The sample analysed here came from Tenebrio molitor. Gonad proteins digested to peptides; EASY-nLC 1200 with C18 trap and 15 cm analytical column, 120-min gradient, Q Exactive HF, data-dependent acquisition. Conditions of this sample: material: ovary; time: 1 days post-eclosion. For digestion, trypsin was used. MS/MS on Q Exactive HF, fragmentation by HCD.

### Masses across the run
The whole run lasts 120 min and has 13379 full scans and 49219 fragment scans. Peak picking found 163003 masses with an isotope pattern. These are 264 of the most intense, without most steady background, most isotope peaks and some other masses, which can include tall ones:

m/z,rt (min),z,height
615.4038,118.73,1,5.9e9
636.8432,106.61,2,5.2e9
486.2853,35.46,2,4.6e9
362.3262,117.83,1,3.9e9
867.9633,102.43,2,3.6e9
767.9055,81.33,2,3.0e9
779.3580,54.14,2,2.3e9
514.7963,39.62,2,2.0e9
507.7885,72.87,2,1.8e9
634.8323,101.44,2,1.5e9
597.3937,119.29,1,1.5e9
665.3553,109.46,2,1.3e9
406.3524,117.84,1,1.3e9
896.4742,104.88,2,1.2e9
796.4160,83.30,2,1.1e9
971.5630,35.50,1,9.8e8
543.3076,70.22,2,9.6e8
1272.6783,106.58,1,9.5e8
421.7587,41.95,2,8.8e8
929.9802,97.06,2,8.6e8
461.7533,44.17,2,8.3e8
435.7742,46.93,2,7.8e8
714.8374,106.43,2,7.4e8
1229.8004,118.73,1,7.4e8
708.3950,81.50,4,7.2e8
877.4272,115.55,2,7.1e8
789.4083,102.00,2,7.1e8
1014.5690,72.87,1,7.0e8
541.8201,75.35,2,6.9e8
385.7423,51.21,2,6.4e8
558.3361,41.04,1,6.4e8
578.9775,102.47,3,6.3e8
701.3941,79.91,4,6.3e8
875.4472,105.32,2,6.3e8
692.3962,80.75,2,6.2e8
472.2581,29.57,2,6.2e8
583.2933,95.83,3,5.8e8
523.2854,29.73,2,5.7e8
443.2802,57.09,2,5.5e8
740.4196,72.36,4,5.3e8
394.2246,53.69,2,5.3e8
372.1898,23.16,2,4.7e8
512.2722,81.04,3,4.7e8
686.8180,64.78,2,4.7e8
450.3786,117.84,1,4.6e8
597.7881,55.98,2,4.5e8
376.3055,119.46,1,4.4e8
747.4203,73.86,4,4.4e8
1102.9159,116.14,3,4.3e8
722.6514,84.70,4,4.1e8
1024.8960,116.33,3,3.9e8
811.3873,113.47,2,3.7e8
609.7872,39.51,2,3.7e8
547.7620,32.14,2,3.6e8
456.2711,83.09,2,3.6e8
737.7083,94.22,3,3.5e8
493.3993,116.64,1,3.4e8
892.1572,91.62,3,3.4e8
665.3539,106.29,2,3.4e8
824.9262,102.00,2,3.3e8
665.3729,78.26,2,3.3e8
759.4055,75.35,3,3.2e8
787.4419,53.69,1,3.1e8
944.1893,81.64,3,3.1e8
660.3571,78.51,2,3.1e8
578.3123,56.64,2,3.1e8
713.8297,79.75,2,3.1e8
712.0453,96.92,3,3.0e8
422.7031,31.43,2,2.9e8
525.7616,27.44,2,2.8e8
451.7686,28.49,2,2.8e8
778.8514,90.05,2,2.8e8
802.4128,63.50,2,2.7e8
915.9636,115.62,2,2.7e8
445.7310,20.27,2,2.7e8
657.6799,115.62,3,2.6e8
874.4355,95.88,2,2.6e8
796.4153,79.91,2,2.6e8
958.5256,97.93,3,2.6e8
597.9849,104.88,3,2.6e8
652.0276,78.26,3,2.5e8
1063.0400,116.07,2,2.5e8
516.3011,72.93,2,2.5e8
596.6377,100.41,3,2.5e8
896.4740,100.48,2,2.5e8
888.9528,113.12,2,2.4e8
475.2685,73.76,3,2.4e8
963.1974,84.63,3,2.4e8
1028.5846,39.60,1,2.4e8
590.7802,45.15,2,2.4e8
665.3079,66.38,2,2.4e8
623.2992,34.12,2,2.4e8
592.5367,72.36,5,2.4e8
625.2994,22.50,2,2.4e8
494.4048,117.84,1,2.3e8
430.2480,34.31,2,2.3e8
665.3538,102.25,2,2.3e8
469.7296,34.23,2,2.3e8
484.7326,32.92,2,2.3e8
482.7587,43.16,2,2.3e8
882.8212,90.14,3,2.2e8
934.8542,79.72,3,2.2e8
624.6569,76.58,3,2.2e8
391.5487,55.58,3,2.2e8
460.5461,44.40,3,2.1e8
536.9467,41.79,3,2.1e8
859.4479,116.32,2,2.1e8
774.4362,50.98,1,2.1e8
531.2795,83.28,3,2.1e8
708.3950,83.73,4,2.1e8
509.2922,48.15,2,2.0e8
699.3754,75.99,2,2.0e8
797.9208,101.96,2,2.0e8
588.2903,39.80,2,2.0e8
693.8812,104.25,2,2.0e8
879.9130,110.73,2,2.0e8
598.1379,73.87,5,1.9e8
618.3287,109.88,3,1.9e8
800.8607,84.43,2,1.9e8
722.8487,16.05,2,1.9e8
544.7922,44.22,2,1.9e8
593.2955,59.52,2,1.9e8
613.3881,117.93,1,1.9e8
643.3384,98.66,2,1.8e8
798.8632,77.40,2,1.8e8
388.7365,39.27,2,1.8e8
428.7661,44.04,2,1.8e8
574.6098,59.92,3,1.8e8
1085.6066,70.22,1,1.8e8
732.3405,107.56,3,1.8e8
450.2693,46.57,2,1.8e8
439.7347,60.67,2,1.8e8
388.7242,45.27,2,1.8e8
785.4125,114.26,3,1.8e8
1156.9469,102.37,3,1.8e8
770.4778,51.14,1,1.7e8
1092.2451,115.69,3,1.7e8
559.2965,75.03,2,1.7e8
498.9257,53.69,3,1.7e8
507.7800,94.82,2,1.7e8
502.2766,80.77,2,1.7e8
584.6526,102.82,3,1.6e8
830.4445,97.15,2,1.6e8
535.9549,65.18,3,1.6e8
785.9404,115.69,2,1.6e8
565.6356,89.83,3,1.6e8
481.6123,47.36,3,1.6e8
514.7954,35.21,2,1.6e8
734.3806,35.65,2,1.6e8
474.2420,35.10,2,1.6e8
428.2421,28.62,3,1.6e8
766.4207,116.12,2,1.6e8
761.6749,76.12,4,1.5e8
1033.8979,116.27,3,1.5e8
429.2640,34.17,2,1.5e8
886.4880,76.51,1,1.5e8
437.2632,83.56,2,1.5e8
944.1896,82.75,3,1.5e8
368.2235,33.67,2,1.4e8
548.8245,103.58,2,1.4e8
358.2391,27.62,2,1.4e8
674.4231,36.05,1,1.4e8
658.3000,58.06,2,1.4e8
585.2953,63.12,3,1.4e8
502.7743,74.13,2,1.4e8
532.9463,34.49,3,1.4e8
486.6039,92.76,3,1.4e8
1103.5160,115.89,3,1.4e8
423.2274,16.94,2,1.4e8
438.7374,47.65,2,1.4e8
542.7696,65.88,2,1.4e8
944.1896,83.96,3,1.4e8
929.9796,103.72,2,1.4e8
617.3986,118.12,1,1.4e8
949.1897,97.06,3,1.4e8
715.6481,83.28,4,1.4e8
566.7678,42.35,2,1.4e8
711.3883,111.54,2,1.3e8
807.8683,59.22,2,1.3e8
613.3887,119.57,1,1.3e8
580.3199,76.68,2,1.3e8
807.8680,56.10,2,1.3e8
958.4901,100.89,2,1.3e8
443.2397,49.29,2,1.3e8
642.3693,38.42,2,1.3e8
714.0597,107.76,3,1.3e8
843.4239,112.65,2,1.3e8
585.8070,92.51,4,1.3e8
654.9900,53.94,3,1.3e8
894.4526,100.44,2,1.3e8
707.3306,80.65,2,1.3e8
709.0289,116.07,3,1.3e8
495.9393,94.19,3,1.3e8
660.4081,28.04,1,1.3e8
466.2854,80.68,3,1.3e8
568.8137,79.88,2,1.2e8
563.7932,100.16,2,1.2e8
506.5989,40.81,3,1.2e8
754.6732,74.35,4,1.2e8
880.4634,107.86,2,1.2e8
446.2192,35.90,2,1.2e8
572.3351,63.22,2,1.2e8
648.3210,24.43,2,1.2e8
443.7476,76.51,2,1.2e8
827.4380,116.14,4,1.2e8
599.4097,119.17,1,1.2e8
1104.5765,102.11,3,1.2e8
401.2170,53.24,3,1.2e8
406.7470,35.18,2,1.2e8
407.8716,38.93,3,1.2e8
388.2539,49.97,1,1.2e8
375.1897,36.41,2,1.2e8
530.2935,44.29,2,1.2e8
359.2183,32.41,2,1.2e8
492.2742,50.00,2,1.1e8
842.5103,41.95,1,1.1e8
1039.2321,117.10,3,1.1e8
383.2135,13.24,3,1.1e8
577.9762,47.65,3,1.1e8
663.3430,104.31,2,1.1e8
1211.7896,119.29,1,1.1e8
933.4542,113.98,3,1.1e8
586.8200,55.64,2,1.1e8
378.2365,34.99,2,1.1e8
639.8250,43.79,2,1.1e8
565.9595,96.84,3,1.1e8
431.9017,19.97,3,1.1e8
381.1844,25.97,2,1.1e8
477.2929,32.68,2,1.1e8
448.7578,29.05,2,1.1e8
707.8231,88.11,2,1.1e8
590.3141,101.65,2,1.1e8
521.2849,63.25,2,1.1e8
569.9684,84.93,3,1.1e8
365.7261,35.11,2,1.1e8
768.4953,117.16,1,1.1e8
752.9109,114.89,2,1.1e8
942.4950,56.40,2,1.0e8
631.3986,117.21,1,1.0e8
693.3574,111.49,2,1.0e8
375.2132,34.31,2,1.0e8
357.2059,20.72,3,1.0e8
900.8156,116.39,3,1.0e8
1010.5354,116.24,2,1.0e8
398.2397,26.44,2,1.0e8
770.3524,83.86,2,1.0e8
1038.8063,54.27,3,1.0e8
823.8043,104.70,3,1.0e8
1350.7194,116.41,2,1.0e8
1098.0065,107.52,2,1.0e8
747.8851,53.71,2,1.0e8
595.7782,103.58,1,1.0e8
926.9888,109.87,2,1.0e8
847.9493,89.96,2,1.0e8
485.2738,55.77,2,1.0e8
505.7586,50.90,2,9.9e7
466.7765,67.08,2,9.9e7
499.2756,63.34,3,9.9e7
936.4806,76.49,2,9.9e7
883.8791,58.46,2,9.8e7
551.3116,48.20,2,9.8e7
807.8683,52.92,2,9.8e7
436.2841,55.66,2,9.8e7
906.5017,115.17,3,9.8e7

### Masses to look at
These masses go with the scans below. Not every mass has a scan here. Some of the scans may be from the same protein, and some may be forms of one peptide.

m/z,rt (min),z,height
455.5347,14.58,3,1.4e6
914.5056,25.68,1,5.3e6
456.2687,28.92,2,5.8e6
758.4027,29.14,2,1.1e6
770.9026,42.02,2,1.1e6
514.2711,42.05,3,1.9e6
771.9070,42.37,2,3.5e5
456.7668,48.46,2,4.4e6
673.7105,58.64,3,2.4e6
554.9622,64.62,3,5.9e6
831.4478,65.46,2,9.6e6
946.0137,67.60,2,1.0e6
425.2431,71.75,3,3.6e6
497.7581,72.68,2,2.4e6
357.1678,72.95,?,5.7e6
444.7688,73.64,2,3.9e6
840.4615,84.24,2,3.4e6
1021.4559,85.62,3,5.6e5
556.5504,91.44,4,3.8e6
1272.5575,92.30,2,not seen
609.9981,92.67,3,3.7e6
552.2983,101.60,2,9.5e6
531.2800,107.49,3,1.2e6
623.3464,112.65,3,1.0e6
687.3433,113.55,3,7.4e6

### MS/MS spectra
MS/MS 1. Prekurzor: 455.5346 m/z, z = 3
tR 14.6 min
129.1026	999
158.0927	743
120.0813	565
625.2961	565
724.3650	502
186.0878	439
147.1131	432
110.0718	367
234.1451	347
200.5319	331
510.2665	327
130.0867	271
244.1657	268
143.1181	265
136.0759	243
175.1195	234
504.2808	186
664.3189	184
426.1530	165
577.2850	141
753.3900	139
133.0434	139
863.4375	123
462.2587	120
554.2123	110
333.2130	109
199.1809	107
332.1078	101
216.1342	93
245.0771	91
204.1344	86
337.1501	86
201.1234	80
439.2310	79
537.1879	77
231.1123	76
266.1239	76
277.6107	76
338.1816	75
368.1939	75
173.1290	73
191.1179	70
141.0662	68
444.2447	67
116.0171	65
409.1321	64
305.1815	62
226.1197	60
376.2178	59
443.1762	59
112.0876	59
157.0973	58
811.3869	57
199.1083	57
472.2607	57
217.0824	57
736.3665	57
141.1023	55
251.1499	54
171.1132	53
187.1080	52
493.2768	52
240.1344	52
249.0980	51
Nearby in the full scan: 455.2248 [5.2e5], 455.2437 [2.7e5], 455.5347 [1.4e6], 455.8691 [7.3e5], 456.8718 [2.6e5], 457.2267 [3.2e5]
ID: unassigned

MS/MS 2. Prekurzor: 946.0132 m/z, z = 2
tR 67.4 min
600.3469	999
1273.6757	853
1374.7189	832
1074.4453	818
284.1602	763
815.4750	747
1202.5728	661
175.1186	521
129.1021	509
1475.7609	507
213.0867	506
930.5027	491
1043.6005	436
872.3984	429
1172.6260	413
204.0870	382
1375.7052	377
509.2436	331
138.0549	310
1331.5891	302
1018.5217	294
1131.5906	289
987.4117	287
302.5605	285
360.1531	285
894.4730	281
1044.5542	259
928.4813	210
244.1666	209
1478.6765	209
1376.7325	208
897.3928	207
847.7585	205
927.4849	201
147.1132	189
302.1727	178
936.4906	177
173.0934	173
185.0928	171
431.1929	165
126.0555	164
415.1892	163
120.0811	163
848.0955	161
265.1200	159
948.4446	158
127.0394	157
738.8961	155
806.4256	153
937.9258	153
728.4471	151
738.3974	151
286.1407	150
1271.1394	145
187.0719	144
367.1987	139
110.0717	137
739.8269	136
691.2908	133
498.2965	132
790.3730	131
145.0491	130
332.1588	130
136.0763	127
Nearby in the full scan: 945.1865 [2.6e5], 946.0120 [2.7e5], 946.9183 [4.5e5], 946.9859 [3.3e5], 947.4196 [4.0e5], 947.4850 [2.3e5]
ID: LSTLTTTELDSKPQLSR selected as M+1 - 0.99
Source protein: WW domain-containing oxidoreductase (GEV33_002816, A0A8J6HSF1)
Interpreted peaks: {"175.1186": "y1", "284.1602": "b3-H2O", "302.1727": "b3", "498.2965": "b5-H2O", "600.3469": "y5", "728.4471": "y6", "738.3974": "y13++", "738.8961": "y13++ isotope", "806.4256": "b15-NH3++", "815.4750": "y7", "930.5027": "y8", "936.4906": "precursor-H2O++", "1043.6005": "y9", "1172.6260": "y10", "1273.6757": "y11", "1374.7189": "y12", "1475.7609": "y13"}

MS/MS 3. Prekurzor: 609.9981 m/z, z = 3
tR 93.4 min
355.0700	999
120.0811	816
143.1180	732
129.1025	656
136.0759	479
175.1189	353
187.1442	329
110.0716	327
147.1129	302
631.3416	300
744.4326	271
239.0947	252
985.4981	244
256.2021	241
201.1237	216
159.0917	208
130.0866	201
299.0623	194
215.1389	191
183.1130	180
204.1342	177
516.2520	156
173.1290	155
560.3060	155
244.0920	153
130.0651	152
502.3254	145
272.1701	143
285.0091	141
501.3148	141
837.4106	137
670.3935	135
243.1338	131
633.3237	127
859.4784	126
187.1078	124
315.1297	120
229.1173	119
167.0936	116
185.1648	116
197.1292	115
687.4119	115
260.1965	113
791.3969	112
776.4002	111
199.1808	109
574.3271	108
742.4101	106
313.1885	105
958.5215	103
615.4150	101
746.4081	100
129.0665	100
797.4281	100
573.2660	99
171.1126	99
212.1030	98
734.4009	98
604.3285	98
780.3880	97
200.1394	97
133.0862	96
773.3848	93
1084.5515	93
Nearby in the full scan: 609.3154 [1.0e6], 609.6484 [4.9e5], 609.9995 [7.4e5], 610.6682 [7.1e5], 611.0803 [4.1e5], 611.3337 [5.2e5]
ID: unidentified

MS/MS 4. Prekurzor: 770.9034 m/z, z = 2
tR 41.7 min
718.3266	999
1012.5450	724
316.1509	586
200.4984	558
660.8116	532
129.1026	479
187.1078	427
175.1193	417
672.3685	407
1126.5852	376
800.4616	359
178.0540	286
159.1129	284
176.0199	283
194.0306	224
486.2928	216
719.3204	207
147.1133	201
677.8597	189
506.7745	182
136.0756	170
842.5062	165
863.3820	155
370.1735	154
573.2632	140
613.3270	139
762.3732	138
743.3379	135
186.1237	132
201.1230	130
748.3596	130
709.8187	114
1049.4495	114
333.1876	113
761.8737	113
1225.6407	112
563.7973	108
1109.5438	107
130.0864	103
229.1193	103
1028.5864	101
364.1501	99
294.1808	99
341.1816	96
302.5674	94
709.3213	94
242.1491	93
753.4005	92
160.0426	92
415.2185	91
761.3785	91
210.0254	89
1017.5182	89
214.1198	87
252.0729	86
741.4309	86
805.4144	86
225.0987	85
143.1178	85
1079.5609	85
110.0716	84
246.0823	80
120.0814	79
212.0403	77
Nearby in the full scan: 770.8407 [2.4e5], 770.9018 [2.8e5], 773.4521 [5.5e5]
ID: SVEVNPDKPLEASR - 0.99
Source protein: Methenyltetrahydrofolate synthase domain-containing protein (GEV33_013974, A0A8J6H7K5)
Interpreted peaks: {"159.1129": "a2", "175.1193": "y1", "187.1078": "b2", "316.1509": "b3", "333.1876": "y3", "341.1816": "internal-PDK", "415.2185": "b4", "506.7745": "y9++", "563.7973": "y10++", "613.3270": "y11++", "672.3685": "y6", "677.8597": "y12++", "800.4616": "y7", "1012.5450": "y9", "1079.5609": "b10", "1126.5852": "y10", "1225.6407": "y11"}

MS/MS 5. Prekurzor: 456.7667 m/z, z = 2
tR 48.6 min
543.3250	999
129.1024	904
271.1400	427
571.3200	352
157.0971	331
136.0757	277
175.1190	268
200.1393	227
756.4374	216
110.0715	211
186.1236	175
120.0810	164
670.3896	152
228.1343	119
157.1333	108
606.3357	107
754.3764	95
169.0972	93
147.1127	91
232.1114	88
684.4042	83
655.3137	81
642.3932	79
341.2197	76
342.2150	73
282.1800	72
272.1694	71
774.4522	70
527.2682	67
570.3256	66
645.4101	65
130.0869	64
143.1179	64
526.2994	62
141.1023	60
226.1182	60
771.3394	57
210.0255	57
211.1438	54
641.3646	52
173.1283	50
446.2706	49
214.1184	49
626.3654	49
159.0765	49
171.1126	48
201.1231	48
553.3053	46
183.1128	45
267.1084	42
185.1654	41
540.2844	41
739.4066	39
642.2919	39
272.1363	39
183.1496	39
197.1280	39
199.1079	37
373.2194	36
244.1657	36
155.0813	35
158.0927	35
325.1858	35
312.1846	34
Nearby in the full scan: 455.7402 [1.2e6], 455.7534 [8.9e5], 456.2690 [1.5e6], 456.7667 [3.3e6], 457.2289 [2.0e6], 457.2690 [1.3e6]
ID: GVNVPALSR - 0.99
Source protein: H(+)-transporting two-sector ATPase (GEV33_010973, A0A8J6HBU8)
Interpreted peaks: {"129.1024": "a2", "141.1023": "internal-PA-CO", "157.0971": "b2", "158.0927": "y1-NH3", "169.0972": "internal-PA", "173.1283": "internal-LS-CO", "175.1190": "y1", "183.1128": "internal-LS-H2O", "186.1236": "internal-VN-CO", "197.1280": "internal-VP", "201.1231": "internal-LS", "214.1184": "internal-VN", "271.1400": "b3", "272.1694": "y5++", "282.1800": "internal-PAL", "446.2706": "y4", "526.2994": "y5-NH3", "543.3250": "y5", "642.3932": "y6", "739.4066": "y7-NH3", "756.4374": "y7"}

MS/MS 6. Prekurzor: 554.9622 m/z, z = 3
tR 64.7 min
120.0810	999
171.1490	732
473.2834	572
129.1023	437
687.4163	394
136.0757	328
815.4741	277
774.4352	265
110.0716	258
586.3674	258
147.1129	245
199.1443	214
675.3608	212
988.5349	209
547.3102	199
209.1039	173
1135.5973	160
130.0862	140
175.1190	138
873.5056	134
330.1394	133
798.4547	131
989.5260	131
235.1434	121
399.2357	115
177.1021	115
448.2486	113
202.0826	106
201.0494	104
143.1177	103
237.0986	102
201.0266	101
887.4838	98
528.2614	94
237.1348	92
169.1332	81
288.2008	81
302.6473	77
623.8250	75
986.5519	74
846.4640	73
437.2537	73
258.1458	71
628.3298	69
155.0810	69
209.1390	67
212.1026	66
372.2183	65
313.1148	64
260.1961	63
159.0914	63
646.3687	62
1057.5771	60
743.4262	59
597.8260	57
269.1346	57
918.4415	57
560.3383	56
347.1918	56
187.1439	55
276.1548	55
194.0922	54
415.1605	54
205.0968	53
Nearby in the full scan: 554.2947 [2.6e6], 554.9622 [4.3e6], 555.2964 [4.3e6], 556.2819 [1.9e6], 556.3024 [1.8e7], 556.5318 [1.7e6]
ID: FGYVHAVSGPVVTAEK selected as M+2 - 0.99
Source protein: H(+)-transporting two-sector ATPase (GEV33_010973, A0A8J6HBU8)
Interpreted peaks: {"110.0716": "imm H", "120.0810": "imm F", "129.1023": "y1-H2O", "130.0862": "y1-NH3", "136.0757": "imm Y", "147.1129": "y1", "177.1021": "a2", "205.0968": "b2", "258.1458": "y2-H2O", "276.1548": "y2", "302.6473": "b5++", "347.1918": "y3", "372.2183": "y7++", "547.3102": "y5", "597.8260": "y12++", "646.3687": "y6", "743.4262": "y7", "887.4838": "y9", "918.4415": "b9", "986.5519": "y10", "1057.5771": "y11"}

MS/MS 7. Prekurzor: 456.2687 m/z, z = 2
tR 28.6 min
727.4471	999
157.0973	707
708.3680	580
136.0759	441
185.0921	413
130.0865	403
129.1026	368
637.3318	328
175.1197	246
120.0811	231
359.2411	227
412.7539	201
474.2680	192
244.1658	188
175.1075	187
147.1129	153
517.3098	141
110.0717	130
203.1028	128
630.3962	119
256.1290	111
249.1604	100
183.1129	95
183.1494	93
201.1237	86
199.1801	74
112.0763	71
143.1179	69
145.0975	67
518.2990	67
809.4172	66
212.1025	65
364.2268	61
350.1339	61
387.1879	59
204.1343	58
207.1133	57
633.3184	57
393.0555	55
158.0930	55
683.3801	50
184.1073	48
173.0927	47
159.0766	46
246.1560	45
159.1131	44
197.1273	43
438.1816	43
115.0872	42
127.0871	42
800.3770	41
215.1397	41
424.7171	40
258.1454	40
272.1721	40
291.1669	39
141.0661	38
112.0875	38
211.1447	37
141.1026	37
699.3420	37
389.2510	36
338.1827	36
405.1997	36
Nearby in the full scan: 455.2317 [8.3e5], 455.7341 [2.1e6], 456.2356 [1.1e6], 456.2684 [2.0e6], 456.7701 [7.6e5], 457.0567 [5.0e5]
ID: SPPIQTIR - 0.99
Source protein: Uncharacterized protein (GEV33_006935, A0A8J6LDI2)
Interpreted peaks: {"112.0875": "imm R-NH3", "157.0973": "a2", "158.0930": "y1-NH3", "175.1197": "y1", "185.0921": "b2", "364.2268": "y6++", "389.2510": "y3", "412.7539": "y7++", "517.3098": "y4", "630.3962": "y5", "727.4471": "y6"}

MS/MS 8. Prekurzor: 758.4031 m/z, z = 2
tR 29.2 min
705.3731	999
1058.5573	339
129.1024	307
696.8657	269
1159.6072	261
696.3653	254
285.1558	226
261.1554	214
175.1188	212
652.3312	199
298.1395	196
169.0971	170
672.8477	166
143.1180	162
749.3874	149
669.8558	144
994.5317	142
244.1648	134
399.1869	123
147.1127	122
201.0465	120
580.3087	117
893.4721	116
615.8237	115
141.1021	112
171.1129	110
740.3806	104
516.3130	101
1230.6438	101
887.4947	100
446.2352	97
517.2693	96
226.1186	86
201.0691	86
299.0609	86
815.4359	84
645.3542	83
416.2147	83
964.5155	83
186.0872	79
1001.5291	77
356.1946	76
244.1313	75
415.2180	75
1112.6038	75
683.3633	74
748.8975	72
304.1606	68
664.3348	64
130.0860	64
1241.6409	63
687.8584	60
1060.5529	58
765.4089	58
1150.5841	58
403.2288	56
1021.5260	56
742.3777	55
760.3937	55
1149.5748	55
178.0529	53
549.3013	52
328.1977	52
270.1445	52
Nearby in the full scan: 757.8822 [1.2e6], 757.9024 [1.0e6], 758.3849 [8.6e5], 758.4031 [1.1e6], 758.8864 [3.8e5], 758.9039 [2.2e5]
ID: no peptide assigned

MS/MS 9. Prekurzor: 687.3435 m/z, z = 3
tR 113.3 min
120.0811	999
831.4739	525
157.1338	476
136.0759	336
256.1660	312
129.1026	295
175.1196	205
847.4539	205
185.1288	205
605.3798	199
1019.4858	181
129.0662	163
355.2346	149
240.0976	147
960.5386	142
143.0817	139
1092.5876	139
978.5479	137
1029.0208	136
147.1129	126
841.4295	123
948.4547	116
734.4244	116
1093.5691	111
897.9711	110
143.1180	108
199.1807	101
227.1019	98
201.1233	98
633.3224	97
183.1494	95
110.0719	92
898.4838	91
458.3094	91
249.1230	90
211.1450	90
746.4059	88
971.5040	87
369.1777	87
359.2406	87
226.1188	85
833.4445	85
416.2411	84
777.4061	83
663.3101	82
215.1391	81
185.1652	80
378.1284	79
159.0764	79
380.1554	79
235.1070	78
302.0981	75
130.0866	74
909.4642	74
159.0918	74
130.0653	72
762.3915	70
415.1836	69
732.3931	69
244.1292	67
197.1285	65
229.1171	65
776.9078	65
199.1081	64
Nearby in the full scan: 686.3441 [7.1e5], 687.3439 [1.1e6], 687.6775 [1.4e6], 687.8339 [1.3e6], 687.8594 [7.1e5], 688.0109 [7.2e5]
ID: ALDDFYDKNFPEFVALR - 0.99
Source protein: H(+)-transporting two-sector ATPase (GEV33_010973, A0A8J6HBU8)
Interpreted peaks: {"120.0811": "imm F", "136.0759": "imm Y", "157.1338": "a2", "175.1196": "y1", "185.1288": "b2", "199.1081": "internal-PE-CO", "201.1233": "internal-LD-CO", "227.1019": "internal-PE", "229.1171": "internal-LD", "244.1292": "internal-DK", "359.2406": "y3", "378.1284": "internal-DDF", "415.1836": "b4", "416.2411": "y7++", "458.3094": "y4", "605.3798": "y5", "734.4244": "y6", "831.4739": "y7", "960.5386": "y8-H2O", "978.5479": "y8", "1092.5876": "y9"}

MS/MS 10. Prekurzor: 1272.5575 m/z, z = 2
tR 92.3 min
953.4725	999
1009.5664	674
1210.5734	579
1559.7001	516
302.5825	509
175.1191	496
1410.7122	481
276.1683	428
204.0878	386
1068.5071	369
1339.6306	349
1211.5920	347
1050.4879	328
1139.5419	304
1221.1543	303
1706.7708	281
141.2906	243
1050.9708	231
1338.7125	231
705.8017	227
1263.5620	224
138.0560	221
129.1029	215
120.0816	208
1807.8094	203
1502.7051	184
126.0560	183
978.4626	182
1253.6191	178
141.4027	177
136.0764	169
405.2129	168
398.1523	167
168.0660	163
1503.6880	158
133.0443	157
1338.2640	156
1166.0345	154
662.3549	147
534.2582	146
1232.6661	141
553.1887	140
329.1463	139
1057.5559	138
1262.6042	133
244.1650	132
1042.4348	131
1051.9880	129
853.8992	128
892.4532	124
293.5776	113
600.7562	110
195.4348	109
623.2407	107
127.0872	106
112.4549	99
ID: VNDDGSFTFGYEAADGSFKEETR selected as M+2 - 0.99
Source protein: Uncharacterized protein (GEV33_006935, A0A8J6LDI2)
Interpreted peaks: {"120.0816": "imm F", "136.0764": "imm Y", "175.1191": "y1", "276.1683": "y2", "329.1463": "b3", "405.2129": "y3", "534.2582": "y4", "662.3549": "y5", "853.8992": "y15++", "953.4725": "y8", "1050.4879": "y9-H2O", "1068.5071": "y9", "1139.5419": "y10", "1210.5734": "y11", "1339.6306": "y12", "1502.7051": "y13", "1559.7001": "y14", "1706.7708": "y15", "1807.8094": "y16"}

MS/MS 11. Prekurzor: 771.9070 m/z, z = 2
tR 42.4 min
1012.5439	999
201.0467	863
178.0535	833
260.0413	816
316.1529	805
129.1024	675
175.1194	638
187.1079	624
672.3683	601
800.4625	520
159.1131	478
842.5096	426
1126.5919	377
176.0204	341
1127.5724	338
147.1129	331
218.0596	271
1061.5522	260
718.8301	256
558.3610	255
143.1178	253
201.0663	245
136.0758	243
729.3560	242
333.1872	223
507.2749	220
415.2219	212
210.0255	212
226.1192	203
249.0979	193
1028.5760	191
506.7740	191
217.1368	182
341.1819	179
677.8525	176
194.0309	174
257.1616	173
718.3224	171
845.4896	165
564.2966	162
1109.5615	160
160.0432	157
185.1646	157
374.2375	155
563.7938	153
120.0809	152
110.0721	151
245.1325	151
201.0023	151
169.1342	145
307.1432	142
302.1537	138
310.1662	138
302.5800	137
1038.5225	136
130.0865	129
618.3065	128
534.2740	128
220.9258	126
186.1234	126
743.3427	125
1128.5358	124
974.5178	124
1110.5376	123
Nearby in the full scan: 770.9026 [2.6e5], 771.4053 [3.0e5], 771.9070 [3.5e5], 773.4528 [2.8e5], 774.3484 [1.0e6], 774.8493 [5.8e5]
ID: SVEVNPDKPLEASR selected as M+2 - 0.99
Source protein: Methenyltetrahydrofolate synthase domain-containing protein (GEV33_013974, A0A8J6H7K5)
Interpreted peaks: {"159.1131": "a2", "175.1194": "y1", "187.1079": "b2", "316.1529": "b3", "333.1872": "y3", "341.1819": "internal-PDK", "415.2219": "b4", "506.7740": "y9++", "507.2749": "y9++ isotope", "563.7938": "y10++", "564.2966": "y10++ isotope", "672.3683": "y6", "677.8525": "y12++", "800.4625": "y7", "1012.5439": "y9", "1061.5522": "b10-H2O", "1109.5615": "y10-NH3", "1126.5919": "y10"}

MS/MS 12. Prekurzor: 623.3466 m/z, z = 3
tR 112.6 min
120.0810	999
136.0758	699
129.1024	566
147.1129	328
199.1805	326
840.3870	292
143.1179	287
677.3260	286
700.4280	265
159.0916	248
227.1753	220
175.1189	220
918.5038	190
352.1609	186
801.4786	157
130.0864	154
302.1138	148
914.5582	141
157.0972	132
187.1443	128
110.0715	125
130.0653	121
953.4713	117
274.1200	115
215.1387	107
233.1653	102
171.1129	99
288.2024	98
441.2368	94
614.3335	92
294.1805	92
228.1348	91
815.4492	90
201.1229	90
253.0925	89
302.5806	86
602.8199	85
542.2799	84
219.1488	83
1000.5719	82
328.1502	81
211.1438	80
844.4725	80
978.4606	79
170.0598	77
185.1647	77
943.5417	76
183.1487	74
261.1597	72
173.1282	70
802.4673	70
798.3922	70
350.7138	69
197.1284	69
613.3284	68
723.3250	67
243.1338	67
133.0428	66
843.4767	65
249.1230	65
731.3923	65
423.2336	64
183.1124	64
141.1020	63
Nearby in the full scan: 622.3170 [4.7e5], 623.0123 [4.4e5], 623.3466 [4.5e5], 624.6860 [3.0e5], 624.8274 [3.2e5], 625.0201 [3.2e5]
ID: HDVPLDYILTPTEIIK selected as M+1 - 0.99
Source protein: Methenyltetrahydrofolate synthase domain-containing protein (GEV33_013974, A0A8J6H7K5)
Interpreted peaks: {"110.0715": "imm H", "129.1024": "y1-H2O", "130.0864": "y1-NH3", "136.0758": "imm Y", "147.1129": "y1", "187.1443": "y3++", "253.0925": "b2", "328.1502": "internal-PTE", "350.7138": "y6++", "352.1609": "b3", "441.2368": "internal-PTEI", "677.3260": "b6", "700.4280": "y6", "801.4786": "y7", "840.3870": "b7", "914.5582": "y8", "953.4713": "b8"}

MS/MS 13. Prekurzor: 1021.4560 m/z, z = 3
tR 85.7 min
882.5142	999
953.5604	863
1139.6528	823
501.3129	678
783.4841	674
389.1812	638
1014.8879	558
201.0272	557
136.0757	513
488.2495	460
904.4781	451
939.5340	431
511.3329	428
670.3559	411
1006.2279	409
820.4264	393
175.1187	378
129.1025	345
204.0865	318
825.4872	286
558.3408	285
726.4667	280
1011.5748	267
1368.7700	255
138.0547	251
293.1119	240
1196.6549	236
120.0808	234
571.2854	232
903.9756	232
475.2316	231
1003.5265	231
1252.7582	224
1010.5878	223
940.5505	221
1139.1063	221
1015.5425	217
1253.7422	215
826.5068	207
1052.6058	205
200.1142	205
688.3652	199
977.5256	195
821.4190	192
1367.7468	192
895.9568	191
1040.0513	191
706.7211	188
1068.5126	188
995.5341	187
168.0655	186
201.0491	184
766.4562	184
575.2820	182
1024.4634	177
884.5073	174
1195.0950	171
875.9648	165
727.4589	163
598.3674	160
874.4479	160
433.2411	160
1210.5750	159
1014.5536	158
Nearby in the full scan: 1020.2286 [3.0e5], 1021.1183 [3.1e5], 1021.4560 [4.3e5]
ID: NYNKVNDDGSFTFGYEAADGSFKEETR selected as M+1 - 0.60
Source protein: Uncharacterized protein (GEV33_006935, A0A8J6LDI2), if the peptide is right
Interpreted peaks: {"120.0808": "imm F", "136.0757": "imm Y", "175.1187": "y1", "1068.5126": "y9", "1210.5750": "y11"}

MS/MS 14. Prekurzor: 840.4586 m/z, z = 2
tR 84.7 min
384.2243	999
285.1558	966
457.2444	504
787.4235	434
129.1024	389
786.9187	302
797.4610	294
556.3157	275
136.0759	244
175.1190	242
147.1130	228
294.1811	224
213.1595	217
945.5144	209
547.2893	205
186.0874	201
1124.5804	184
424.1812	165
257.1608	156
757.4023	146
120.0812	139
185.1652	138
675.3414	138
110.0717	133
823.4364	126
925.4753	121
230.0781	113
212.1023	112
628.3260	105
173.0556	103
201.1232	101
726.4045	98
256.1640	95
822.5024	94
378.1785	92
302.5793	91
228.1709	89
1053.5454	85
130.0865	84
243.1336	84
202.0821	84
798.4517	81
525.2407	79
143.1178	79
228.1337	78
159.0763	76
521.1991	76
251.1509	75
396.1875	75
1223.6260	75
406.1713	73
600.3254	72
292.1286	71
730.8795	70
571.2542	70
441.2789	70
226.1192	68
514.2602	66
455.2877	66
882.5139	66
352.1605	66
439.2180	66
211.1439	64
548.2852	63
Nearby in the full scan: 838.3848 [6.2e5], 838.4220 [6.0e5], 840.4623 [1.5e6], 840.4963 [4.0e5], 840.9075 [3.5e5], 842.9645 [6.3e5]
ID: no peptide assigned

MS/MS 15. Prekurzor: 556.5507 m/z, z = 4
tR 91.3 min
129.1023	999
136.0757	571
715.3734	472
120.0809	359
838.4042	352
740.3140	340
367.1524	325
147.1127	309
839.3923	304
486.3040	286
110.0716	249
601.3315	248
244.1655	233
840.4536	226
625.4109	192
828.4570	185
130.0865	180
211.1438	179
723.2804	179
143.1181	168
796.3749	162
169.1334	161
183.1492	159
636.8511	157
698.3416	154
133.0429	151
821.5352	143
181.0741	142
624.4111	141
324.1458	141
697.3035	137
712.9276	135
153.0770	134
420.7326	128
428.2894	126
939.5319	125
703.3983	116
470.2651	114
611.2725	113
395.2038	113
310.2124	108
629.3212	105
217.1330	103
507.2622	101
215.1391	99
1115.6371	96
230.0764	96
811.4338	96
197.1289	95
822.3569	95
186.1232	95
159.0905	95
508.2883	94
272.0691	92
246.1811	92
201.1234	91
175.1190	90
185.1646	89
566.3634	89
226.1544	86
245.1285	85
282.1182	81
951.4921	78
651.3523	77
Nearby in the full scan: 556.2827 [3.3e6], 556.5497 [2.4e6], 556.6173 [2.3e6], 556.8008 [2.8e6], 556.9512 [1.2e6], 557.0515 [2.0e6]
ID: LGSHLTGGDIYGIVHENTLVK - 0.90
Source protein: H(+)-transporting two-sector ATPase (GEV33_010973, A0A8J6HBU8)
Interpreted peaks: {"110.0716": "imm H", "129.1023": "y1-H2O", "130.0865": "y1-NH3", "136.0757": "imm Y", "143.1181": "a2", "147.1127": "y1", "230.0764": "internal-GGD", "246.1811": "y2", "282.1182": "internal-GSH", "395.2038": "b4", "420.7326": "y7++", "470.2651": "y8++", "508.2883": "b5", "636.8511": "y11++", "703.3983": "y6", "838.4042": "b9", "840.4536": "y7", "939.5319": "y8", "951.4921": "b10"}

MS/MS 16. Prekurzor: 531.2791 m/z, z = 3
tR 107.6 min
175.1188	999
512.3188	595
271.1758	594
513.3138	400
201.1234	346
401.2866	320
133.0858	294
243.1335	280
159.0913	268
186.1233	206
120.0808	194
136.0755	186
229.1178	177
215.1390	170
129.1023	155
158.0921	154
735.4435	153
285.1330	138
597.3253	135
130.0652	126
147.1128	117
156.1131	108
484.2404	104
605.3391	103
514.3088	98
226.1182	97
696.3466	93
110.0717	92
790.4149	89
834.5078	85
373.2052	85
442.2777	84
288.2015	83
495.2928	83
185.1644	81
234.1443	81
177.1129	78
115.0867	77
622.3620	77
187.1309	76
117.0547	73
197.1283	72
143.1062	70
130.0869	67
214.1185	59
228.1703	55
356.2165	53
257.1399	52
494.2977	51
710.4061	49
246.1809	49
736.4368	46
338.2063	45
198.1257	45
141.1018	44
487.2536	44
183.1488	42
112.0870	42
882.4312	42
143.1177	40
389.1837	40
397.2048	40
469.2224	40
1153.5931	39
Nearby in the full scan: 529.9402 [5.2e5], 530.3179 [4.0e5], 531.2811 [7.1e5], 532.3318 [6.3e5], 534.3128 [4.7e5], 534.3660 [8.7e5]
ID: HFPSINWLISYSK - 0.99
Source protein: H(+)-transporting two-sector ATPase (GEV33_010973, A0A8J6HBU8)
Interpreted peaks: {"110.0717": "imm H", "120.0808": "imm F", "129.1023": "y1-H2O", "130.0869": "y1-NH3", "136.0755": "imm Y", "147.1128": "y1", "159.0913": "imm W", "234.1443": "y2", "257.1399": "a2", "285.1330": "b2", "397.2048": "y3", "469.2224": "b4", "484.2404": "y4", "597.3253": "y5", "696.3466": "b6", "710.4061": "y6", "882.4312": "b7"}

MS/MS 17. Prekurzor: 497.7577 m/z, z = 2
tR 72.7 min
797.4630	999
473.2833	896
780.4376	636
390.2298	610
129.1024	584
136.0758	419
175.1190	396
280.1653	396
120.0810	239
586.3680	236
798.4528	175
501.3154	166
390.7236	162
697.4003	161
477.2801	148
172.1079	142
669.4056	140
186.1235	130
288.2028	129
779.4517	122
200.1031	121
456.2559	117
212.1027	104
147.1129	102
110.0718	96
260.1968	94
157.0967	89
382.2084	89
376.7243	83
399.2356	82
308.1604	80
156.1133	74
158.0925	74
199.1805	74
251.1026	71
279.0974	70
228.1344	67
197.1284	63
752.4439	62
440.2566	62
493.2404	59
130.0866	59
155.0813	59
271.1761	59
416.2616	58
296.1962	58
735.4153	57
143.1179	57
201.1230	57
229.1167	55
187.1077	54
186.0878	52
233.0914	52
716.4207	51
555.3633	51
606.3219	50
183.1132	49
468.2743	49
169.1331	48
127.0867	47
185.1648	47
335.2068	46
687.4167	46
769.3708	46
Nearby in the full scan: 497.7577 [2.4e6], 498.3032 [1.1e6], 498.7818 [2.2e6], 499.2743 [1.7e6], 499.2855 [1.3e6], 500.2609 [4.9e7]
ID: none found

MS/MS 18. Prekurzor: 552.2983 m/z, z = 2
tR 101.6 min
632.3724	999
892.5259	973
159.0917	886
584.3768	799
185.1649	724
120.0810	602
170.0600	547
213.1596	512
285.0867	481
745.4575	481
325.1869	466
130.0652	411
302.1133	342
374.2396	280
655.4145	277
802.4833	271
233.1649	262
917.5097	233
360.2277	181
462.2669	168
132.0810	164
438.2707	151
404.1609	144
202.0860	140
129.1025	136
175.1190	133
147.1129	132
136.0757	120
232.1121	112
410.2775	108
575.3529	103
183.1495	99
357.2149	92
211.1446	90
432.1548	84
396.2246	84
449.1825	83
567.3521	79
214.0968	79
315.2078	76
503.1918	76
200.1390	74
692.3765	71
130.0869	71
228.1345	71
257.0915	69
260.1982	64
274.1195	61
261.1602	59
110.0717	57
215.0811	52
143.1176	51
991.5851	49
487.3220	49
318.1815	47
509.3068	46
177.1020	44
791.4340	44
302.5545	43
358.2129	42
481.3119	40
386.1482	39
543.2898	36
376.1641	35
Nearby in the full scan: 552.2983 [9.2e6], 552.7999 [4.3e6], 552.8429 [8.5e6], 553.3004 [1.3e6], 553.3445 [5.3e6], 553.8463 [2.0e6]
ID: WDFAPINIK - 0.99
Source protein: H(+)-transporting two-sector ATPase (GEV33_010973, A0A8J6HBU8)
Interpreted peaks: {"120.0810": "imm F", "129.1025": "y1-H2O", "130.0869": "y1-NH3", "147.1129": "y1", "159.0917": "imm W", "260.1982": "y2", "274.1195": "a2", "302.1133": "b2", "325.1869": "internal-PIN", "357.2149": "y3-NH3", "374.2396": "y3", "396.2246": "internal-APIN", "438.2707": "internal-PINI", "449.1825": "b3", "487.3220": "y4", "543.2898": "precursor-H2O++", "567.3521": "y5-NH3", "584.3768": "y5", "655.4145": "y6", "802.4833": "y7", "917.5097": "y8"}
Likely co-fragmented peptide: LVFLGLSTVR/2 at m/z 552.84, with y1 175.1190, b2 213.1596, b3 360.2277, y4 462.2669, y5 575.3529, y6 632.3724, y7 745.4575, y8 892.5259

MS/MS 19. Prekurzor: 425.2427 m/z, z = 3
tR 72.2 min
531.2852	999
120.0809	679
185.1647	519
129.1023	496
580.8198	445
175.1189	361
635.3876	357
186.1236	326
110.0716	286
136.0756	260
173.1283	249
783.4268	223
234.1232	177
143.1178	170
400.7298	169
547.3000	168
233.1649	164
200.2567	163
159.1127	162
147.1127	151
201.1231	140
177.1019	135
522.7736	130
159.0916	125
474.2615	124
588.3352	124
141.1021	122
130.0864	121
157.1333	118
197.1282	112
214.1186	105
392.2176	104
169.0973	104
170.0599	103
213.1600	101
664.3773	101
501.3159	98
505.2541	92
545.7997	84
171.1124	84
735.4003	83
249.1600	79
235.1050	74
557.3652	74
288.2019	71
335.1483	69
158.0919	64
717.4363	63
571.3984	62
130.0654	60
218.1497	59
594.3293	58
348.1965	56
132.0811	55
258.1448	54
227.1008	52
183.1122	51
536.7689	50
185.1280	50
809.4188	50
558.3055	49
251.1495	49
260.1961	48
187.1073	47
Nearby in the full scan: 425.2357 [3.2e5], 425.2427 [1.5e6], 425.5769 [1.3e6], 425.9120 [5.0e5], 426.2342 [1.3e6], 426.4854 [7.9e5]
ID: LVNFPRPAFGR - 0.99
Source protein: Methenyltetrahydrofolate synthase domain-containing protein (GEV33_013974, A0A8J6H7K5)
Interpreted peaks: {"120.0809": "imm F", "141.1021": "internal-PA-CO", "158.0919": "y1-NH3", "169.0973": "internal-PA", "175.1189": "y1", "185.1647": "a2", "186.1236": "internal-VN-CO", "213.1600": "b2", "214.1186": "internal-VN", "392.2176": "y7-NH3++", "400.7298": "y7++", "474.2615": "y8++", "522.7736": "y9-NH3++", "531.2852": "y9++", "547.3000": "y5", "580.8198": "y10++", "783.4268": "y7-NH3"}

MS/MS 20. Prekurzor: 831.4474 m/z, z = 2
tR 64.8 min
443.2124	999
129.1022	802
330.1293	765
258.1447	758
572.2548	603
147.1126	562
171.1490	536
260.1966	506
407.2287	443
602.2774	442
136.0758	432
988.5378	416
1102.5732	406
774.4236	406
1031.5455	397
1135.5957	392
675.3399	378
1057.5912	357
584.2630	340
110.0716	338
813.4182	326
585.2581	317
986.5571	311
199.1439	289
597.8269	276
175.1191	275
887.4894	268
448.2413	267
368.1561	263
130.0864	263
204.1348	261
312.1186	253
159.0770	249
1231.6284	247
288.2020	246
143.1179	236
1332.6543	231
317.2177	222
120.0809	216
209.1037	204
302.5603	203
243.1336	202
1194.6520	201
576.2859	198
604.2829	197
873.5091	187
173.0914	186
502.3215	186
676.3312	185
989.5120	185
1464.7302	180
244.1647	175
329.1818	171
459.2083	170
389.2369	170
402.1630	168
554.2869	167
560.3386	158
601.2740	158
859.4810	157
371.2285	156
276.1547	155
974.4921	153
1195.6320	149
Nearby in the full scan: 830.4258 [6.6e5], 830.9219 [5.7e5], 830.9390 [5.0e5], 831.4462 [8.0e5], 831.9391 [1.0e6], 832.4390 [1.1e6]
ID: FGYVHAVSGPVVTAEK selected as M+1 - 0.90
Source protein: H(+)-transporting two-sector ATPase (GEV33_010973, A0A8J6HBU8)
Interpreted peaks: {"110.0716": "imm H", "120.0809": "imm F", "129.1022": "y1-H2O", "130.0864": "y1-NH3", "136.0758": "imm Y", "147.1126": "y1", "258.1447": "y2-H2O", "276.1547": "y2", "329.1818": "y3-H2O", "368.1561": "b3", "371.2285": "internal-VVTA", "448.2413": "y4", "597.8269": "y12++", "604.2829": "b5", "887.4894": "y9", "986.5571": "y10", "1057.5912": "y11", "1194.6520": "y12", "1195.6320": "b12-H2O"}

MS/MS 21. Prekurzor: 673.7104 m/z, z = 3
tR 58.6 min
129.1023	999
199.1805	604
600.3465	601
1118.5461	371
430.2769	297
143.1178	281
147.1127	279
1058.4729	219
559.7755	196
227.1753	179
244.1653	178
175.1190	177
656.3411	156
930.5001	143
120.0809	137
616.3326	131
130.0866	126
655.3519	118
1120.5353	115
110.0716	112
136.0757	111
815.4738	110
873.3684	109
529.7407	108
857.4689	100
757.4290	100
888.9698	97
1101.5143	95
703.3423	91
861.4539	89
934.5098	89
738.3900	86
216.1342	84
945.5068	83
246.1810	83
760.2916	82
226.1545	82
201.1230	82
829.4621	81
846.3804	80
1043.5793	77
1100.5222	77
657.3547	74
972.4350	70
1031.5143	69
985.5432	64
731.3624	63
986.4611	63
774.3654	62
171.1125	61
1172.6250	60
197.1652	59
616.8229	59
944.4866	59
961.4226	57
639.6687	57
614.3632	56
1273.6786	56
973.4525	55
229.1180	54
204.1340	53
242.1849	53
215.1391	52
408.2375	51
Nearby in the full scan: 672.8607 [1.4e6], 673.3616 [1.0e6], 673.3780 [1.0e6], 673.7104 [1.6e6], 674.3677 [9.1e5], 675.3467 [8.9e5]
ID: KLSTLTTTELDSKPQLSR selected as M+1 - 0.99
Source protein: WW domain-containing oxidoreductase (GEV33_002816, A0A8J6HSF1)
Interpreted peaks: {"175.1190": "y1", "242.1849": "b2", "408.2375": "y7++", "600.3465": "y5", "738.3900": "y13++", "815.4738": "y7", "829.4621": "b8-NH3", "888.9698": "y16++", "930.5001": "y8", "945.5068": "y17++", "1043.5793": "y9", "1172.6250": "y10", "1273.6786": "y11"}

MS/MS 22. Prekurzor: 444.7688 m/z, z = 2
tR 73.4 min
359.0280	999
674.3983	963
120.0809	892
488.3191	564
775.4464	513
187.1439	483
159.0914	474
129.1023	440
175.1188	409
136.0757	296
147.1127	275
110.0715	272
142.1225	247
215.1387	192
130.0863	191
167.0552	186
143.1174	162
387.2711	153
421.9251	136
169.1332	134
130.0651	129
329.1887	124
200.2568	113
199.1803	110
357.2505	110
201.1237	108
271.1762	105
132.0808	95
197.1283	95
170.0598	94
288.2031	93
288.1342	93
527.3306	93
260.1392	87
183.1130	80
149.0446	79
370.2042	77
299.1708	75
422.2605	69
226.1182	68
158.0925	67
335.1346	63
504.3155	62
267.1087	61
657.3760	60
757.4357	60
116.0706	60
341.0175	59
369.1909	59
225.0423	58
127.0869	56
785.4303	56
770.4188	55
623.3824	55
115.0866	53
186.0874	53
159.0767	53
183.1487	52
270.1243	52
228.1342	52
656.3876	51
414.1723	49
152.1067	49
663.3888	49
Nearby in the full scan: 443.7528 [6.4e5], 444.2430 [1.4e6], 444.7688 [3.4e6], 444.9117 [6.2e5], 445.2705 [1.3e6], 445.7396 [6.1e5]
ID: ITWTVIR - 0.98
Source protein: H(+)-transporting two-sector ATPase (GEV33_010973, A0A8J6HBU8)
Interpreted peaks: {"158.0925": "y1-NH3", "159.0914": "imm W", "175.1188": "y1", "187.1439": "a2", "197.1283": "b2-H2O", "215.1387": "b2", "271.1762": "y2-NH3", "288.2031": "y2", "329.1887": "y5-NH3++", "387.2711": "y3", "488.3191": "y4", "656.3876": "y5-H2O", "657.3760": "y5-NH3", "674.3983": "y5", "757.4357": "y6-H2O", "775.4464": "y6"}

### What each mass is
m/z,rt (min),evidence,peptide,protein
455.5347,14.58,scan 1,not assigned,-
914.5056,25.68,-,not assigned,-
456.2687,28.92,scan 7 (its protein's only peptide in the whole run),SPPIQTIR,Uncharacterized protein (A0A8J6LDI2) (rests on one peptide)
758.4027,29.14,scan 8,not assigned,-
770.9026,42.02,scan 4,SVEVNPDKPLEASR,Methenyltetrahydrofolate synthase domain-containing protein (A0A8J6H7K5)
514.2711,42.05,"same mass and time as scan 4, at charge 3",SVEVNPDKPLEASR,Methenyltetrahydrofolate synthase domain-containing protein (A0A8J6H7K5)
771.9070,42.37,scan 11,SVEVNPDKPLEASR selected as M+2,Methenyltetrahydrofolate synthase domain-containing protein (A0A8J6H7K5)
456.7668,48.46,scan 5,GVNVPALSR,H(+)-transporting two-sector ATPase (A0A8J6HBU8)
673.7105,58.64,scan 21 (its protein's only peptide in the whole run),KLSTLTTTELDSKPQLSR selected as M+1,WW domain-containing oxidoreductase (A0A8J6HSF1) (rests on one peptide)
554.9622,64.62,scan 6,FGYVHAVSGPVVTAEK selected as M+2,H(+)-transporting two-sector ATPase (A0A8J6HBU8)
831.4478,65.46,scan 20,FGYVHAVSGPVVTAEK selected as M+1,H(+)-transporting two-sector ATPase (A0A8J6HBU8)
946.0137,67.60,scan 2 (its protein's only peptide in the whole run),LSTLTTTELDSKPQLSR selected as M+1,WW domain-containing oxidoreductase (A0A8J6HSF1) (rests on one peptide)
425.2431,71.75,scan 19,LVNFPRPAFGR,Methenyltetrahydrofolate synthase domain-containing protein (A0A8J6H7K5)
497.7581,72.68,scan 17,not assigned,-
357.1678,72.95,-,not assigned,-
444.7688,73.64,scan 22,ITWTVIR,H(+)-transporting two-sector ATPase (A0A8J6HBU8)
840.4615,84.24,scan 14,not assigned,-
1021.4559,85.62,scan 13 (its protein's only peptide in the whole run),NYNKVNDDGSFTFGYEAADGSFKEETR selected as M+1 (uncertain),"Uncharacterized protein (A0A8J6LDI2), if the peptide is right (rests on one peptide)"
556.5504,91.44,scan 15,LGSHLTGGDIYGIVHENTLVK,H(+)-transporting two-sector ATPase (A0A8J6HBU8)
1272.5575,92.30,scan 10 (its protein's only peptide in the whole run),VNDDGSFTFGYEAADGSFKEETR selected as M+2,Uncharacterized protein (A0A8J6LDI2) (rests on one peptide)
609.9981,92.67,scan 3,not assigned,-
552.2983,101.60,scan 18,WDFAPINIK,H(+)-transporting two-sector ATPase (A0A8J6HBU8)
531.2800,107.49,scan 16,HFPSINWLISYSK,H(+)-transporting two-sector ATPase (A0A8J6HBU8)
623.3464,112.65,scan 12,HDVPLDYILTPTEIIK selected as M+1,Methenyltetrahydrofolate synthase domain-containing protein (A0A8J6H7K5)
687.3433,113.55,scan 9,ALDDFYDKNFPEFVALR,H(+)-transporting two-sector ATPase (A0A8J6HBU8)

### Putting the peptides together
- Scans 2 and 21: 2 peptides of WW domain-containing oxidoreductase (GEV33_002816, A0A8J6HSF1). These scans cover residues 431-448 of its 521 residues.
- Scans 4, 11, 12 and 19: 3 peptides of Methenyltetrahydrofolate synthase domain-containing protein (GEV33_013974, A0A8J6H7K5). These scans cover residues 194-204, 229-242 and 366-381 of its 622 residues.
- Scans 5, 6, 9, 15, 16, 18, 20 and 22: 7 peptides of H(+)-transporting two-sector ATPase (GEV33_010973, A0A8J6HBU8). These scans cover residues 10-25, 113-121, 125-154, 435-447, 451-467 and 556-562 of its 1004 residues.
- Scans 7 and 10: 2 peptides of Uncharacterized protein (GEV33_006935, A0A8J6LDI2). These scans cover residues 437-444 and 449-471 of its 864 residues. Scan 13 may belong here too.